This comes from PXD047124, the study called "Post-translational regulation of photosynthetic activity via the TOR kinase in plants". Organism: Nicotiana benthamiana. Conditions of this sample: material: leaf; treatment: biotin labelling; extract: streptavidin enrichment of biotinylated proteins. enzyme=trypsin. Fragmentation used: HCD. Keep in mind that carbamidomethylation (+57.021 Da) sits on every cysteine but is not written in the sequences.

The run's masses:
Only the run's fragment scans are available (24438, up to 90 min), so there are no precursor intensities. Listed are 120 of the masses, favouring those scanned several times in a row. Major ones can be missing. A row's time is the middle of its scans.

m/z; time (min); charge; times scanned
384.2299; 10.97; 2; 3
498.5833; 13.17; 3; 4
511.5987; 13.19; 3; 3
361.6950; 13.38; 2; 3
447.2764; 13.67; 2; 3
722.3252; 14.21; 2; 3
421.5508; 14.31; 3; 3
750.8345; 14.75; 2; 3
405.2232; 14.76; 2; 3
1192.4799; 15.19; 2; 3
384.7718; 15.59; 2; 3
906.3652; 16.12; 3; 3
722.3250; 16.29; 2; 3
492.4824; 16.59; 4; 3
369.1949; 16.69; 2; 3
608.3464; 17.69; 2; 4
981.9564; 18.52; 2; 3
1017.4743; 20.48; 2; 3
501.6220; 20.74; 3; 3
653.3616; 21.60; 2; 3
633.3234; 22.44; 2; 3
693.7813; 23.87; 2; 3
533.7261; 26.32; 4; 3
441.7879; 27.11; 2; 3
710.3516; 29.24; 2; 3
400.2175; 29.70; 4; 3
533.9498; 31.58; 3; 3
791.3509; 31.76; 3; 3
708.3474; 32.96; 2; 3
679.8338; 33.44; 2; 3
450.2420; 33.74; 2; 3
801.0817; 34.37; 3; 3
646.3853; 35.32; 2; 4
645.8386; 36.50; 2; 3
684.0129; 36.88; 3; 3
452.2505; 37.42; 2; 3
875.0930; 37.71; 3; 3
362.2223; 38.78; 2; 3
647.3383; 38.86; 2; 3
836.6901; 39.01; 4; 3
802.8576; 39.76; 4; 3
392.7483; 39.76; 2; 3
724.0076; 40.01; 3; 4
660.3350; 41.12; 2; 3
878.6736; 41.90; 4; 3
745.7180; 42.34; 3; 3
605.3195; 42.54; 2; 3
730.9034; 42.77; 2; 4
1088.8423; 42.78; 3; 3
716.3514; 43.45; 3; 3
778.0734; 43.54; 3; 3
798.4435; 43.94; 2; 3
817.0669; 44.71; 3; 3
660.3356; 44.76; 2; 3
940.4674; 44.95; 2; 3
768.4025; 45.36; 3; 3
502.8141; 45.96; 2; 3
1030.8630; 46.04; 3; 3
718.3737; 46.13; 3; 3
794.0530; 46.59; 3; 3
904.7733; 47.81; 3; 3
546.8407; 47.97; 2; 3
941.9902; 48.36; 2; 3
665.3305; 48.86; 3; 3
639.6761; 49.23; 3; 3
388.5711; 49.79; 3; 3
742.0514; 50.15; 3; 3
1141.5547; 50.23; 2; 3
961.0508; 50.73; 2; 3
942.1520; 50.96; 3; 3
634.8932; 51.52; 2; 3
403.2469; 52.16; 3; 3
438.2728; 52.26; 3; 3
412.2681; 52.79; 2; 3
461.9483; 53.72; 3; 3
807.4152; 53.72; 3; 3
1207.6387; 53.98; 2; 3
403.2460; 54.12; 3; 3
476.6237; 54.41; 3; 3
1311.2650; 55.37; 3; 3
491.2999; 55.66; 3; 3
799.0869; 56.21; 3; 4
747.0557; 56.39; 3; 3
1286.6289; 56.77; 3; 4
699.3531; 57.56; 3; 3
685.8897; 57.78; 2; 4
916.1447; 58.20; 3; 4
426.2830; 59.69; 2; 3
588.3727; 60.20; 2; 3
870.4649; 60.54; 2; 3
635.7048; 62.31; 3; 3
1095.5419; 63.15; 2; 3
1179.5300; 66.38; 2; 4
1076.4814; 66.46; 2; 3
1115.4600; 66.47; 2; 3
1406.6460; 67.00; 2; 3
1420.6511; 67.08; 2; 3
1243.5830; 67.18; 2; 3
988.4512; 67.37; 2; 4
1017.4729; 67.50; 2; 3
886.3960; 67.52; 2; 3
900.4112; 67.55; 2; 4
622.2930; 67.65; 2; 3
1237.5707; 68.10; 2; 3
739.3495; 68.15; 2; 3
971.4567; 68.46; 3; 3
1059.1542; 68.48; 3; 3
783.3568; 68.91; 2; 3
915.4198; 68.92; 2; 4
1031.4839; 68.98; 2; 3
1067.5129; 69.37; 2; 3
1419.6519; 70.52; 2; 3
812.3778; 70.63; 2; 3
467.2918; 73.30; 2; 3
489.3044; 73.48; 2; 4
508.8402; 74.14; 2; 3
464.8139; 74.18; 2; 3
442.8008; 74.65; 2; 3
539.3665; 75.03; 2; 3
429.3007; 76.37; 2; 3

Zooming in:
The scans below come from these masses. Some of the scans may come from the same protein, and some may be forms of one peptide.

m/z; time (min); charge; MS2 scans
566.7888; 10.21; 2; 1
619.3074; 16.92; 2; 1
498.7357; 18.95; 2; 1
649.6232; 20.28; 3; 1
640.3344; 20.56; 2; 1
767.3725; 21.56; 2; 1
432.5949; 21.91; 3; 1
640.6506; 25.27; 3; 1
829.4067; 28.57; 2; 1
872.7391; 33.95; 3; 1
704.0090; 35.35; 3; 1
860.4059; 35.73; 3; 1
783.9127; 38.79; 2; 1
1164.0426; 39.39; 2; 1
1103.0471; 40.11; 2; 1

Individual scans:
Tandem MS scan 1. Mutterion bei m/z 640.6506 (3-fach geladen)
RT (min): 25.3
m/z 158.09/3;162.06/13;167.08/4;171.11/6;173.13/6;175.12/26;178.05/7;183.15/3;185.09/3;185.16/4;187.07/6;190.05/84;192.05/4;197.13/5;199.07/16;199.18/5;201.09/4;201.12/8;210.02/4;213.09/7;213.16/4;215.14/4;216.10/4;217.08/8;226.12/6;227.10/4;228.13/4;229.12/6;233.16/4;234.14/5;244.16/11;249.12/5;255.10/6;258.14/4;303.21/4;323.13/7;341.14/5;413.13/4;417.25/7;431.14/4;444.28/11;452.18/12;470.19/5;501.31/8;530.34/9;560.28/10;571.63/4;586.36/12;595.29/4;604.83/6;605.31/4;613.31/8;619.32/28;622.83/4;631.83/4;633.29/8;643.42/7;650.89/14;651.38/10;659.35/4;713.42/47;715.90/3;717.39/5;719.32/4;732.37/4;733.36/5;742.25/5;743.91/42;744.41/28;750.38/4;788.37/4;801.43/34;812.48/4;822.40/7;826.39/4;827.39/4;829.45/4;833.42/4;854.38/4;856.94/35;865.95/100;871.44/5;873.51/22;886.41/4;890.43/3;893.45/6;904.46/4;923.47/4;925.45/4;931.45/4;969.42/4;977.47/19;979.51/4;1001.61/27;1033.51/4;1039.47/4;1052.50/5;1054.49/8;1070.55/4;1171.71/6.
Proposed sequence: (+42.01)-M(+15.99)EDEEGGIKETLLNKR
Match probability: 98%
Matched peaks: y15++ 865.95 | b1 190.05 | y13++ 743.91 | y15-H2O++ 856.94 | y14++ 801.43 | parent-CH4SO+++ 619.32 | y8 1001.61 | y1 175.12 | y7 873.51 | a1 162.06 | y10++ 586.36 | y4 530.34 | y8++ 501.31 | y3 417.25 | y5 643.42 | y10 1171.71 | int. EG 187.07 | int. GI 171.11 | b2-CH4SO 255.10 | b7-CH4SO 742.25 | int. TL-H2O 197.13 | y2 303.21 | int. TL 215.14 | int. LN 228.13 | int. KE 258.14 | int. DEEG 431.14 | y1-NH3 158.09

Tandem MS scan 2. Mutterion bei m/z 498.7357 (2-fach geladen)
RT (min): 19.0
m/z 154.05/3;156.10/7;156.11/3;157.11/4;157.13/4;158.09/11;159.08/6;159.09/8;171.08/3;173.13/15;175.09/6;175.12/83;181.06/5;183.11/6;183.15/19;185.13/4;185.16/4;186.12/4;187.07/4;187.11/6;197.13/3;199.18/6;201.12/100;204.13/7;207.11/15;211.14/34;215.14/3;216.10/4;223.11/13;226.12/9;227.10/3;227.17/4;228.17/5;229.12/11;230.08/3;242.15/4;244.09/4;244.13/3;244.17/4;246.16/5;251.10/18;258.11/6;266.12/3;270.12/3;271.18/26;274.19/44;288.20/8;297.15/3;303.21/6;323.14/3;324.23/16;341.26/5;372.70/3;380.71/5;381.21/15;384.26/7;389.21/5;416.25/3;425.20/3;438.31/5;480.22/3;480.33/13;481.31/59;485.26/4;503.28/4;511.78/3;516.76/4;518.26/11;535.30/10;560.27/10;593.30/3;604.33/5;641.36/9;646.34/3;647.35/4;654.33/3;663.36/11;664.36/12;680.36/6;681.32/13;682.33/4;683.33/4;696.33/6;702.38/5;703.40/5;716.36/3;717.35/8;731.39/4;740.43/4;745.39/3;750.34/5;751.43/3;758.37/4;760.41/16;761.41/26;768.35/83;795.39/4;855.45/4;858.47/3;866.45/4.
Proposed sequence: DISYEDVR
Match probability: 99%
Matched peaks: a2 201.12 | y6 768.35 | y1 175.12 | y2 274.19 | y5 681.32 | b2 229.12 | y1-NH3 158.09 | y4 518.26 | y3 389.21 | y6-H2O 750.34 | y1-H2O 157.11

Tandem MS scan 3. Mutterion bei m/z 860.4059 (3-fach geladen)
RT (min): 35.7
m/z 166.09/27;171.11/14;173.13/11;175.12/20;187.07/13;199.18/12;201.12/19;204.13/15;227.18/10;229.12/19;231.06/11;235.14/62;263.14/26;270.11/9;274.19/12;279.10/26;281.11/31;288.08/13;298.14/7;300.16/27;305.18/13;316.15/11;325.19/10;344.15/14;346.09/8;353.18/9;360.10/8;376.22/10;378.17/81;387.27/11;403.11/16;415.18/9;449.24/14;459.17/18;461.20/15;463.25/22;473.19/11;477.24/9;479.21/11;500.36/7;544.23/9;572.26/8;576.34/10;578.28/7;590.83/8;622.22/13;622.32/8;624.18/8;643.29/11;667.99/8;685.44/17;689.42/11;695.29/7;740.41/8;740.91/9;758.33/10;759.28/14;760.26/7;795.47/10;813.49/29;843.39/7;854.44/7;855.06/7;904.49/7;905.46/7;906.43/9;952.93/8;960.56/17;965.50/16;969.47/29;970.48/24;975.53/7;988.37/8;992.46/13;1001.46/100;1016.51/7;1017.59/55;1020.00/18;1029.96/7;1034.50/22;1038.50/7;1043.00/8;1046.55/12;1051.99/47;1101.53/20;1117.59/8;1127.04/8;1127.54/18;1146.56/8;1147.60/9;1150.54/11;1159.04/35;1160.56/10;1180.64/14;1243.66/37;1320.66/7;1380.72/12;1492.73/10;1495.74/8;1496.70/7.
Proposed sequence: VYDVTPFM(+15.99)DDHPGGDEVLLSATGK
Match probability: 99%
Matched peaks: y19++ 1001.46 | b3 378.17 | a2 235.14 | y20++ 1051.99 | y13 1243.66 | y22++ 1159.04 | y19-CH4SO++ 969.47 | b2 263.14 | y5 463.25 | y21++ 1101.53 | y22-CH4SO++ M+1 1127.54 | y2 204.13 | int. DEV 344.15 | a4 449.24 | y19-H2O++ 992.46 | int. PFM(+15.99)DD 622.22 | y3 305.18 | y14 1380.72 | int. DVT 316.15 | int. YDVT 479.21 | y7 689.42 | y4 376.22 | y6 576.34 | b4 477.24 | y20-H2O++ 1043.00 | y18++ 952.93 | y13++ 622.32 | y22-CH4SO++ 1127.04 | y15 1495.74 | int. DVT-H2O 298.14 | b5 578.28

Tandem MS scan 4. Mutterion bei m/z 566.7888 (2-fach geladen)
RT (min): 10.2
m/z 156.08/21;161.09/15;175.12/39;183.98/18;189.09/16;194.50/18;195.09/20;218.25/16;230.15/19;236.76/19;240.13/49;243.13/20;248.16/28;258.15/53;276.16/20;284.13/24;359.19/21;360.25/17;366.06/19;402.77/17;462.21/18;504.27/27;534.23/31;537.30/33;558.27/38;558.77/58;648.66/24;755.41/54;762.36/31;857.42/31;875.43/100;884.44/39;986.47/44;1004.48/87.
Proposed sequence: KEIEEVEEK
Match probability: 99%
Matched peaks: y7 875.43 | y8 1004.48 | b2 258.15 | b2-H2O 240.13 | b8 986.47 | parent-NH3++ 558.27 | b7 857.42 | y6 762.36 | y4 504.27 | int. EI 243.13 | y2 276.16 | a2 230.15

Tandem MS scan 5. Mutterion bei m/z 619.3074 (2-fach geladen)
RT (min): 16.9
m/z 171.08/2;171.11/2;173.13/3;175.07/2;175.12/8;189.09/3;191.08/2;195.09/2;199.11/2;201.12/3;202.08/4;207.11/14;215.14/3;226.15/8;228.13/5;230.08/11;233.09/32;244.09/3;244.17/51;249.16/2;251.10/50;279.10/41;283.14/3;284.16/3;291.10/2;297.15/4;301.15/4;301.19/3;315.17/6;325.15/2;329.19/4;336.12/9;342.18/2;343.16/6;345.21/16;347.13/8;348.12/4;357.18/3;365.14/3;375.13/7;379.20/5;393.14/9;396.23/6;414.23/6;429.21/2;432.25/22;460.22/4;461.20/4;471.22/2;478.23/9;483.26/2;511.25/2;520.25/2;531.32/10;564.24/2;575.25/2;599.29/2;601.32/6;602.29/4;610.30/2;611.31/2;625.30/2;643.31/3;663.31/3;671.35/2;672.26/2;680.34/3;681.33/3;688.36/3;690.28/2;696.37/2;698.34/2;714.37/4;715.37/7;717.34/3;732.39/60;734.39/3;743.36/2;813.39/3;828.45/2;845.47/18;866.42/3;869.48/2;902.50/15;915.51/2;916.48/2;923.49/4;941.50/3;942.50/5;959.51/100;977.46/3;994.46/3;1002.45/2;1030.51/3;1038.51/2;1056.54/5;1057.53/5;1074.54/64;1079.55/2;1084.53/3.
Proposed sequence: YDGGLNSVSTPK
Match probability: 99%
Matched peaks: y10 959.51 | y11 1074.54 | y7 732.39 | y2 244.17 | a2 251.10 | b2 279.10 | y4 432.25 | y8 845.47 | y3 345.21 | y9 902.50 | int. DGG 230.08 | y5 531.32 | b3 336.12 | b4 393.14 | y2-H2O 226.15 | b4-H2O 375.13 | y7-NH3 715.37 | y6-NH3 601.32 | y4-H2O 414.23 | int. DGGL 343.16 | int. LNS 315.17 | y11-H2O 1056.54 | int. LN 228.13 | y7-H2O 714.37 | int. LNS-H2O 297.15 | int. NS 202.08 | int. NSV 301.15 | a4 365.14 | int. ST 189.09 | int. NSV-H2O 283.14 | y8-NH3 828.45 | parent-H2O++ 610.30 | int. GL 171.11 | b7-NH3 690.28 | int. ST-H2O 171.08 | int. GGLN 342.18 | int. TP 199.11

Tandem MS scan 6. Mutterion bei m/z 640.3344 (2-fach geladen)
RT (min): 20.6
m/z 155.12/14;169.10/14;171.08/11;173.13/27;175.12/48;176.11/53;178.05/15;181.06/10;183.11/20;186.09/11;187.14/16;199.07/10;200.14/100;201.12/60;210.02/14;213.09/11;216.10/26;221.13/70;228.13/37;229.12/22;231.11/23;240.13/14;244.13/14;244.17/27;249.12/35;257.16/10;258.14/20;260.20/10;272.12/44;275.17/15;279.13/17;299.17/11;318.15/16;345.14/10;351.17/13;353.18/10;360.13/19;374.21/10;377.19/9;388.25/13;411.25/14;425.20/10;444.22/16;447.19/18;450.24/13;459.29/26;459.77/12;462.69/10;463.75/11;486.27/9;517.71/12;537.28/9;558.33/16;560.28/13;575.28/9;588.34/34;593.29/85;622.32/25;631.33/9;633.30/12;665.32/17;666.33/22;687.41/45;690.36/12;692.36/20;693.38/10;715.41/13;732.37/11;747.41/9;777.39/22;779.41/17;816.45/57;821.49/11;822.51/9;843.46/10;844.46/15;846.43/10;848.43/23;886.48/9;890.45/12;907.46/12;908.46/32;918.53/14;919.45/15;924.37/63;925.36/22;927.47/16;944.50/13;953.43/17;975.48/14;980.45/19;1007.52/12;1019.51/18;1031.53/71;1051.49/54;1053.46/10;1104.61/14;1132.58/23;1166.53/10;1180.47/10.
Proposed sequence: FTSQEVEALQK
Match probability: 90%
Matched peaks: y9 1031.53 | a2 221.13 | y7 816.45 | y6 687.41 | b2 249.12 | y5 588.34 | y4 459.29 | y10 1132.58 | b2-H2O 231.11 | y2-NH3 258.14 | b4-NH3 447.19 | b3-H2O 318.15 | y8-NH3 927.47 | y2 275.17 | y8 944.50 | y3 388.25 | y8-H2O++ 463.75 | y2-H2O 257.16 | int. SQE 345.14 | parent-H2O++ 631.33

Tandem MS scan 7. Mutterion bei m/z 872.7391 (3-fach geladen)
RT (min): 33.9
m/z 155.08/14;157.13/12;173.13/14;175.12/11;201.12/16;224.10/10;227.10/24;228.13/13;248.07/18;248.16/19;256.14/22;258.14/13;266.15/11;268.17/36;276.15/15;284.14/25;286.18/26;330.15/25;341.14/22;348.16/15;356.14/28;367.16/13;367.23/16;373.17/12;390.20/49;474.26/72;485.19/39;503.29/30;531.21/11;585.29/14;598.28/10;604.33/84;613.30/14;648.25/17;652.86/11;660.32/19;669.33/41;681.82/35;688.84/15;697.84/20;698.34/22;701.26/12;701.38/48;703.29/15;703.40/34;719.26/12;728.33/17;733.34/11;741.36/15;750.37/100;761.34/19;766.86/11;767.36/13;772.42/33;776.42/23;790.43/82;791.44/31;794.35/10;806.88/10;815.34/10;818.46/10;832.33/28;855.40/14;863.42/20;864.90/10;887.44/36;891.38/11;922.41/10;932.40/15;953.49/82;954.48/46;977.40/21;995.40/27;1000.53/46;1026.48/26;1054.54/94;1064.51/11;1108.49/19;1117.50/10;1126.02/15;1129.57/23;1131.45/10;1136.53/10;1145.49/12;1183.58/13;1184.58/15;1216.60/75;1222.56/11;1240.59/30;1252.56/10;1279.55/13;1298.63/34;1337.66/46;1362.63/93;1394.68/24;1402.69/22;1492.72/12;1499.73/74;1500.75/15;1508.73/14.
Proposed sequence: ISM(+15.99)PEEEYLNGPGETYSVTLNEK
Match probability: 99%
Matched peaks: y9 1054.54 | y5 604.33 | y7 790.43 | y8 953.49 | y3 390.20 | y12 1337.66 | y12++ 669.33 | int. PEEE 485.19 | y6 703.40 | y7-H2O 772.42 | y4 503.29 | y11 1240.59 | int. PEE 356.14 | b7 832.33 | b8 995.40 | b3-H2O 330.15 | y13 1394.68 | y13++ M+1 698.34 | int. GPGE 341.14 | b8-H2O 977.40 | y13++ 697.84 | y12-H2O++ 660.32 | b9 1108.49 | int. PEEEYL 761.34 | int. PEEEY 648.25 | b2 201.12 | y10 M+1 1184.58 | y20-H2O++ 1126.02 | y2 276.15 | b6 703.29 | b3 348.16 | y13-H2O++ 688.84 | y14 1508.73 | a2 173.13 | y2-H2O 258.14 | y10 1183.58 | b11 1279.55 | y3-NH3 373.17

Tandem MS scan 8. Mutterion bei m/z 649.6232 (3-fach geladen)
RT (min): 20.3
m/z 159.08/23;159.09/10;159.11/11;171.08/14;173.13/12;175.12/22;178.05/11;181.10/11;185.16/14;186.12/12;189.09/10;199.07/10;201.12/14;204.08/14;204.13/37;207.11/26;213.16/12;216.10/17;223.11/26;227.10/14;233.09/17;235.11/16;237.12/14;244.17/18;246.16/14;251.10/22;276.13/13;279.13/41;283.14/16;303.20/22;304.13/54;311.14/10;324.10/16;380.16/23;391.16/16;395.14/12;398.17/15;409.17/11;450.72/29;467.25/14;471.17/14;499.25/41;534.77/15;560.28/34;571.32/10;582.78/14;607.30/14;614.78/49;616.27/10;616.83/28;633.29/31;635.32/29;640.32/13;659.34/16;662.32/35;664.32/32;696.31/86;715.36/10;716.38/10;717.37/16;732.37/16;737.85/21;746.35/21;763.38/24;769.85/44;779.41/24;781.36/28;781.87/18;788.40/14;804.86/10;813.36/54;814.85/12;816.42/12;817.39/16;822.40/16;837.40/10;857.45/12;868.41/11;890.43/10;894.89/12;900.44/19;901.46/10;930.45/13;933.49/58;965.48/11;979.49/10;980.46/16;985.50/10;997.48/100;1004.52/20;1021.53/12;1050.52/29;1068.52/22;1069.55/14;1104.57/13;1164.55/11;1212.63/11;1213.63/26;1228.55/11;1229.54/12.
Proposed sequence: GTYSFYCAPHQGAGM(+15.99)VGK
Match probability: 99%
Matched peaks: y10 997.48 | y13++ 696.31 | y10-CH4SO 933.49 | y15++ 813.36 | b3-H2O 304.13 | y12++ 614.78 | y14++ 769.85 | y10++ 499.25 | y2 204.13 | y13-CH4SO++ 664.32 | y7 635.32 | y9++ 450.72 | y15-CH4SO++ 781.36 | y8 763.38 | int. YSF-H2O 380.16 | b2 159.08 | y3 303.20 | y11 1068.52 | y14-CH4SO++ 737.85 | y8-NH3 746.35 | y11-CH4SO 1004.52 | y9 900.44 | y10-NH3 980.46 | b4-H2O 391.16 | int. YSF 398.17 | y11++ 534.77 | y10-CH4SO++ 467.25 | y12-CH4SO++ 582.78 | int. FYC 471.17 | y2-H2O 186.12 | int. YCA 395.14 | y16++ 894.89 | y12 1228.55 | b4 409.17 | y12-CH4SO 1164.55 | y7-CH4SO 571.32

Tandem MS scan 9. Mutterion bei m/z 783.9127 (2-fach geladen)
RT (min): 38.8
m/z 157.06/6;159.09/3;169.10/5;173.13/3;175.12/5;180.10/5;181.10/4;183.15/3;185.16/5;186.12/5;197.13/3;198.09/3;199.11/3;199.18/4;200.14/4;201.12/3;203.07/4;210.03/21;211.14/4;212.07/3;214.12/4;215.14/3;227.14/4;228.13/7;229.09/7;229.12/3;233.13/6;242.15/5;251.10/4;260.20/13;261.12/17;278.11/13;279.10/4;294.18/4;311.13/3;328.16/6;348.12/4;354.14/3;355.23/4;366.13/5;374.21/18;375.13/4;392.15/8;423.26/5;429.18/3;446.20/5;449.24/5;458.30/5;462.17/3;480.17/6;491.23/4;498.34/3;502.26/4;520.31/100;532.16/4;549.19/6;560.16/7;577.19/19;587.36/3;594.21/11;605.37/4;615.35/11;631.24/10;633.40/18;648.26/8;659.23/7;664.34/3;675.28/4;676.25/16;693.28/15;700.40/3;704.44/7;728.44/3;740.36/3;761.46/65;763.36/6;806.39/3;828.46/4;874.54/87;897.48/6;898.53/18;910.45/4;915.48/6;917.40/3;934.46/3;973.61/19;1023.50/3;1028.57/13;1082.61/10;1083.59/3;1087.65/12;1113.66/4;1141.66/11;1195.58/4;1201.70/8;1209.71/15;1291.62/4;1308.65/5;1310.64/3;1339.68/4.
Proposed sequence: SDYNNVIGALPYLK
Match probability: 99%
Matched peaks: y4 520.31 | y8 874.54 | y7 761.46 | y9 973.61 | b5-NH3 577.19 | int. LPY 374.21 | y5 633.40 | int. PY 261.12 | b6-NH3 676.25 | b6 693.28 | y2 260.20 | int. YN 278.11 | y10 1087.65 | b5 594.21 | int. YNN 392.15 | y11 1201.70 | int. NN 229.09 | y6 704.44 | b4 480.17 | int. NNV 328.16 | int. PY-CO 233.13 | b3 366.13 | int. IGA 242.15 | y3 423.26 | int. NV-CO 186.12 | b3-H2O 348.12 | int. LP 211.14 | int. DY 279.10 | int. DY-CO 251.10 | b2 203.07 | int. NV 214.12 | b6-H2O 675.28 | int. IGAL 355.23 | b9-NH3 917.40 | int. LP-CO 183.15 | b4-H2O 462.17

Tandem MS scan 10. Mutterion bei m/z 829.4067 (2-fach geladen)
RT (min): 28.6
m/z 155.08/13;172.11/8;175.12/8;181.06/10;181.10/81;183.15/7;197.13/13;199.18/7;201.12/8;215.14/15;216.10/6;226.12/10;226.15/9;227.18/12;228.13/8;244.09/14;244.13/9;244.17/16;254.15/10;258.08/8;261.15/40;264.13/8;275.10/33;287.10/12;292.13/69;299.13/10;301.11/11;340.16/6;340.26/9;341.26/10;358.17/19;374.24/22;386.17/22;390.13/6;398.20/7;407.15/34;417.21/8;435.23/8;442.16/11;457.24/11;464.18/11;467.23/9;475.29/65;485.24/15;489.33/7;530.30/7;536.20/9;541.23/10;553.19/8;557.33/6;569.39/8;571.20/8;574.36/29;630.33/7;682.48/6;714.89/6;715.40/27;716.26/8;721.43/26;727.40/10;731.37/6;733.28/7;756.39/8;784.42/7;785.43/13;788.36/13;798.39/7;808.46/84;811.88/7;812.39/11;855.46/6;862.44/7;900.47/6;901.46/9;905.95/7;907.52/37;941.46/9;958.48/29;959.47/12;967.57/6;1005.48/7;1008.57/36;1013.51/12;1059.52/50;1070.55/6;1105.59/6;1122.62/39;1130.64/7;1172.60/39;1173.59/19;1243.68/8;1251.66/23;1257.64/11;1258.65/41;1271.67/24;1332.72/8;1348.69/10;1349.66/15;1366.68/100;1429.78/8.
Proposed sequence: YQDENTVSFVTLNK
Match probability: 99%
Matched peaks: y12 1366.68 | y7 808.46 | b2 292.13 | y4 475.29 | y2 261.15 | y10 1122.62 | y8 907.52 | y9 1008.57 | b3 407.15 | b2-NH3 275.10 | y5 574.36 | y6 721.43 | y11 1251.66 | y3 374.24 | int. TL 215.14 | y12-NH3 1349.66 | int. QD 244.09 | int. TL-H2O 197.13 | y12-H2O 1348.69 | b4 536.20 | y2-NH3 244.13 | int. LN 228.13 | a2 264.13 | int. TV 201.12 | int. TVSF 435.23 | b6-H2O 733.28 | y10-NH3 1105.59 | int. NT 216.10 | b3-NH3 390.13 | y5-NH3 557.33

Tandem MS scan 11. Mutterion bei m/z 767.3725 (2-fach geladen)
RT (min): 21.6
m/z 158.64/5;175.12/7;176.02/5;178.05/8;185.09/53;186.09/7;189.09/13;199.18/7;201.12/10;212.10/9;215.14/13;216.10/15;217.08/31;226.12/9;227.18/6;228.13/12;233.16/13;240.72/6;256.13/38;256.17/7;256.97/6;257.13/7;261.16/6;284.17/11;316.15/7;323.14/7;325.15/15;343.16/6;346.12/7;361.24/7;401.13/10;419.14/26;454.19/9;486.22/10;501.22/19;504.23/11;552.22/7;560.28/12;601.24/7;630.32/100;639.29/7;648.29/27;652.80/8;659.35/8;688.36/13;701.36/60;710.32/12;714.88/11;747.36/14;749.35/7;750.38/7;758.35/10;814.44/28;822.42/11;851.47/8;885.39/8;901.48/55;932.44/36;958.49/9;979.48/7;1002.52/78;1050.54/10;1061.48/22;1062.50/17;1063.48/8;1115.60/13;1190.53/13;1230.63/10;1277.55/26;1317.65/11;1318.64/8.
Proposed sequence: SESDITSLAPSSPSR
Match probability: 99%
Matched peaks: y6 630.32 | y10 1002.52 | y7 701.36 | y9 901.48 | int. PS 185.09 | int. APS 256.13 | b2 217.08 | y8 814.44 | b4 419.14 | a2 189.09 | y11 1115.60 | int. IT 215.14 | y13 1317.65 | int. SL 201.12 | y12 1230.63 | b4-H2O 401.13 | int. SDI 316.15 | y1 175.12

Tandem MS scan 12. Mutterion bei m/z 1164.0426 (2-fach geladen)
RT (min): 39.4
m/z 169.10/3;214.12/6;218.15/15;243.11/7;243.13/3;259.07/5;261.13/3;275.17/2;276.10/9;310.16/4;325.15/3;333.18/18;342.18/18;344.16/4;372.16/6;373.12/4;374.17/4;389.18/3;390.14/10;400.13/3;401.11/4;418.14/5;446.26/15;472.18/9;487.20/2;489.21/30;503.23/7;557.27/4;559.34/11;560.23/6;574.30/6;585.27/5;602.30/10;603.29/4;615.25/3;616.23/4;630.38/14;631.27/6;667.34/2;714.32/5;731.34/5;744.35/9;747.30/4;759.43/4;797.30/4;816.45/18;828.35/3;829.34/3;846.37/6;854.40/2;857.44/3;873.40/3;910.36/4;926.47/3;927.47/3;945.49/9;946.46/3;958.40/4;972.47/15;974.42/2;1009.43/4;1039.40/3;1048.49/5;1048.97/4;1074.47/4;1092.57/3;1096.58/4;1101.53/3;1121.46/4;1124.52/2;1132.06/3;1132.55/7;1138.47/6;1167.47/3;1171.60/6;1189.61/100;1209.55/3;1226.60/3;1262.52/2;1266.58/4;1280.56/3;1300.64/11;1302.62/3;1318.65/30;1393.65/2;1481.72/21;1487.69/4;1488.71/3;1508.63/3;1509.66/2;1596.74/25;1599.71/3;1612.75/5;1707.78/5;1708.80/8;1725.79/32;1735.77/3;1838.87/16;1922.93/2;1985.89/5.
Proposed sequence: VNQM(+15.99)IEDYEPFEGEALLDAK
Match probability: 99%
Matched peaks: y11 1189.61 | y15 1725.79 | b4 489.21 | y12 1318.65 | y14 1596.74 | y13 1481.72 | b3 342.18 | y8 816.45 | y3 333.18 | y16 1838.87 | y2 218.15 | y4 446.26 | y6 630.38 | y5 559.34 | y12-H2O 1300.64 | b5 602.30 | b4-NH3 472.18 | y9 945.49 | int. QM(+15.99) 276.10 | int. NQ 243.11 | int. NQM(+15.99)I 503.23 | a5 574.30 | int. PFEGE 560.23 | b9 1138.47 | b2 214.12 | int. PFEGEA 631.27 | b7 846.37 | y11-H2O 1171.60 | y15-H2O 1707.78 | y18-H2O++ 1048.49 | b5-NH3 585.27 | b6-NH3 714.32 | y17 1985.89 | b6 731.34 | y7 759.43 | int. EPF 374.17 | b8 1009.43 | b9-NH3 1121.46 | y18-NH3++ 1048.97 | b9-CH4SO 1074.47 | int. IE 243.13 | b3-NH3 325.15 | y9-H2O 927.47 | int. QM(+15.99)I 389.18 | b7-NH3 829.34 | b7-H2O 828.35 | int. M(+15.99)I 261.13 | b6-CH4SO 667.34

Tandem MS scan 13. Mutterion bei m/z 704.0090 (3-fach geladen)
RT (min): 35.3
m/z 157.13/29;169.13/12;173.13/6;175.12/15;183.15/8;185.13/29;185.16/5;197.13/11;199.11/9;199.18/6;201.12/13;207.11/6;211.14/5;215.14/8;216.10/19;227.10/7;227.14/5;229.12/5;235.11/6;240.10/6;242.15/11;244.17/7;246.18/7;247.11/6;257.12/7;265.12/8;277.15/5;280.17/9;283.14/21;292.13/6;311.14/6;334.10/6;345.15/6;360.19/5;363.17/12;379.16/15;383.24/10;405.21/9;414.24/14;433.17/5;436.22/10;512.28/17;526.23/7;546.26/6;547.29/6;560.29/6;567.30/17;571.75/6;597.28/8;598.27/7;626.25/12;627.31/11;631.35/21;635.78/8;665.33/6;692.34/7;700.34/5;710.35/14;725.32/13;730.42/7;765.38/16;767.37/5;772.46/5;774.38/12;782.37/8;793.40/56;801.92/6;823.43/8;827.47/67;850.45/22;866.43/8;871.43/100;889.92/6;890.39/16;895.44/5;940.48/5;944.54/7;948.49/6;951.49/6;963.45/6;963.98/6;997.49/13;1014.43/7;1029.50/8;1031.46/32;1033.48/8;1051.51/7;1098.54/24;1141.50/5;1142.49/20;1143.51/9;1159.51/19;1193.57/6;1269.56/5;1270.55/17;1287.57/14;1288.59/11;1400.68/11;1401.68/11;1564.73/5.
Proposed sequence: not identified

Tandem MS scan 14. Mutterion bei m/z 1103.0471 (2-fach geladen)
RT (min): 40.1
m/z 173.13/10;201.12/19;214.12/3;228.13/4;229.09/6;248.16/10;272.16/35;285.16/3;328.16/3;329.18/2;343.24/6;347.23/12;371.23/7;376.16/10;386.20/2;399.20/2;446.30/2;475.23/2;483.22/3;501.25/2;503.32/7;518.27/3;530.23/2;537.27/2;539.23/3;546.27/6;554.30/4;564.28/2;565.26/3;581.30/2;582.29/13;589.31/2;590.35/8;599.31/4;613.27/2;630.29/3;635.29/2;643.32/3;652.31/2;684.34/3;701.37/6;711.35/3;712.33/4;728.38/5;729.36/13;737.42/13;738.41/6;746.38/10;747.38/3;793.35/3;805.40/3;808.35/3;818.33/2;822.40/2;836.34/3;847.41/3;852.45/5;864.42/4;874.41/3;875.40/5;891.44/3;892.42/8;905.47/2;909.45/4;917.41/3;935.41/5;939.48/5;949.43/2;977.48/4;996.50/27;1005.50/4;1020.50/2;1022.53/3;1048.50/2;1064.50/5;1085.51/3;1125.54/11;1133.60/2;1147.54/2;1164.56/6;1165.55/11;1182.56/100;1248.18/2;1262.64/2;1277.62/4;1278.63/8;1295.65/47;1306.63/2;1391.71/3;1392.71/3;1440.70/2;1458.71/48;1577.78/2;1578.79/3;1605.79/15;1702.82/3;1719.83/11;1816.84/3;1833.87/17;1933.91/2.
Proposed sequence: SLAVNNFYIGEGSDFSGVVTK with an M+1 precursor
Match probability: 99%
Matched peaks: y12 1182.56 | y14 1458.71 | y13 1295.65 | b3 272.16 | y10 996.50 | b2 201.12 | y17 1833.87 | y15 1605.79 | b6-NH3 582.29 | b7-NH3 729.36 | y7 737.42 | y3 347.23 | y11 1125.54 | y16 1719.83 | y12-NH3 1165.55 | y2 248.16 | int. NNF 376.16 | b7 746.38 | a2 173.13 | y6 590.35 | y13-NH3 1278.63 | b8-NH3 892.42 | y5 503.32 | b4 371.23 | int. NN 229.09 | a4 343.24 | y12-H2O 1164.56 | b7-H2O 728.38 | y8 852.45 | y9 939.48 | b6 599.31 | b8 909.45 | b9-NH3 1005.50 | int. VNN 328.16 | int. NNFY 539.23 | y17-NH3 1816.84 | b8-H2O 891.44 | int. AVN 285.16 | b9 1022.53 | y16-NH3 1702.82 | int. VN 214.12 | y4 446.30 | int. AVNN 399.20 | y14-H2O 1440.70 | b6-H2O 581.30

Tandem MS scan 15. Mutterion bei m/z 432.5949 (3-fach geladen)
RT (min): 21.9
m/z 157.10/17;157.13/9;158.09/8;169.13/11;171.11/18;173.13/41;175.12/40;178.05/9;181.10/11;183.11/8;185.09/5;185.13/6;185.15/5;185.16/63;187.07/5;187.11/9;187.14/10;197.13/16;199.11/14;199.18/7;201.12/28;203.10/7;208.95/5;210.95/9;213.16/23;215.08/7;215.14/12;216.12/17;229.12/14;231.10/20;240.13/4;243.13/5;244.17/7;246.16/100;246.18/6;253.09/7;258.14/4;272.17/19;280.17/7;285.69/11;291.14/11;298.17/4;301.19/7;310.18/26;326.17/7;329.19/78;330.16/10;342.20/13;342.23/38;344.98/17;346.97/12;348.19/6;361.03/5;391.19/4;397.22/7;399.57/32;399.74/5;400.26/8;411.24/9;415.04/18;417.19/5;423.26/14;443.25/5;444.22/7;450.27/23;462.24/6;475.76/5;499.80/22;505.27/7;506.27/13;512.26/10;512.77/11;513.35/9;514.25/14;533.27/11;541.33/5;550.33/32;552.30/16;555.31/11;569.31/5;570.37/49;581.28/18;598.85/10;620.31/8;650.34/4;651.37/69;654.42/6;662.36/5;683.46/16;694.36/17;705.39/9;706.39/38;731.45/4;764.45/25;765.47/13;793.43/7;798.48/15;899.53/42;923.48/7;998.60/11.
Proposed sequence: VPTVTDIGLKPR
Match probability: 99%
Matched peaks: y5 570.37 | y8 899.53 | y1 175.12 | y6++ 342.23 | y11+++ 399.57 | y10++ 550.33 | y8++ 450.27 | y9++ 499.80 | y2 272.17 | y6 683.46 | b2 197.13 | y7 798.48 | int. PTVTD 514.25 | a2 169.13 | y5++ 285.69 | y9 998.60 | int. TDI 330.16 | y11++ 598.85 | y4 513.35 | y3 400.26 | y1-NH3 158.09 | b3-H2O 280.17 | y7++ 399.74 | y10-H2O++ 541.33 | b3 298.17

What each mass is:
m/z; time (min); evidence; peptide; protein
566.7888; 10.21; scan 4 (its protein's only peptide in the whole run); KEIEEVEEK; GDT1 family protein (A0A1U7VQW9) (rests on one peptide)
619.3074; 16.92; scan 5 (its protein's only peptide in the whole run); YDGGLNSVSTPK; Uncharacterized protein LOC104236994 (A0A1U7XEQ7) (rests on one peptide)
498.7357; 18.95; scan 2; DISYEDVR; Probable ADP-ribosylation factor GTPase-activating protein AGD14 (A0A1S4CV28)
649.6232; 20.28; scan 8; GTYSFYCAPHQGAGM(+15.99)VGK; Plastocyanin (D2DMF5)
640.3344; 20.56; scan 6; FTSQEVEALQK; Probable ADP-ribosylation factor GTPase-activating protein AGD14 (A0A1S4CV28)
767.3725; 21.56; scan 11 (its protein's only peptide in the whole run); SESDITSLAPSSPSR; Uncharacterized protein LOC107782301 (A0A1S3Z2I3) (rests on one peptide)
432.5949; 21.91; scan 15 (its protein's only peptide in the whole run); VPTVTDIGLKPR; Peroxisomal fatty acid beta-oxidation multifunctional protein AIM1-like (A0A1U7VJ13) (rests on one peptide)
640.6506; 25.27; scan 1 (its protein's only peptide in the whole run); (+42.01)-M(+15.99)EDEEGGIKETLLNKR; Protein ZINC INDUCED FACILITATOR-LIKE 1 isoform X1 (A0A1S3X612) (rests on one peptide)
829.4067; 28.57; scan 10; YQDENTVSFVTLNK; LOW QUALITY PROTEIN: elongation factor 1-gamma 2-like (A0A1S3XNA5)
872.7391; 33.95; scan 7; ISM(+15.99)PEEEYLNGPGETYSVTLNEK; Plastocyanin (D2DMF5)
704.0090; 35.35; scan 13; unknown; -
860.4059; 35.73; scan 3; VYDVTPFM(+15.99)DDHPGGDEVLLSATGK; Cytochrome b5 isoform A-like (A0A1U7Y2N3)
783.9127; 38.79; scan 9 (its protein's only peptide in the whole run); SDYNNVIGALPYLK; 50S ribosomal protein L35 (A0A1U7YMV5) (rests on one peptide)
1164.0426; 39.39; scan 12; VNQM(+15.99)IEDYEPFEGEALLDAK; LOW QUALITY PROTEIN: elongation factor 1-gamma 2-like (A0A1S3XNA5)
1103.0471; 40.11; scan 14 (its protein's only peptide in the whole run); SLAVNNFYIGEGSDFSGVVTK with an M+1 precursor; Uncharacterized protein LOC107782301 (A0A1S3Z2I3) (rests on one peptide)

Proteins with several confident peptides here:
- Scans 2 and 6: 2 peptides of Probable ADP-ribosylation factor GTPase-activating protein AGD14 (LOC107822905, A0A1S4CV28, Nicotiana tabacum). These scans cover residues 68-78 and 251-258 of its 753 residues.
- Scans 7 and 8: 2 peptides of Plastocyanin (D2DMF5, Nicotiana benthamiana). These scans cover residues 125-165 of its 169 residues.
- Scans 10 and 12: 2 peptides of LOW QUALITY PROTEIN: elongation factor 1-gamma 2-like (LOC107766924, A0A1S3XNA5, Nicotiana tabacum). These scans cover residues 311-324 and 395-414 of its 417 residues.
- Scans 11 and 14: 2 peptides of Uncharacterized protein LOC107782301 (LOC107782301, A0A1S3Z2I3, Nicotiana tabacum). These scans cover residues 6-20 and 156-176 of its 310 residues.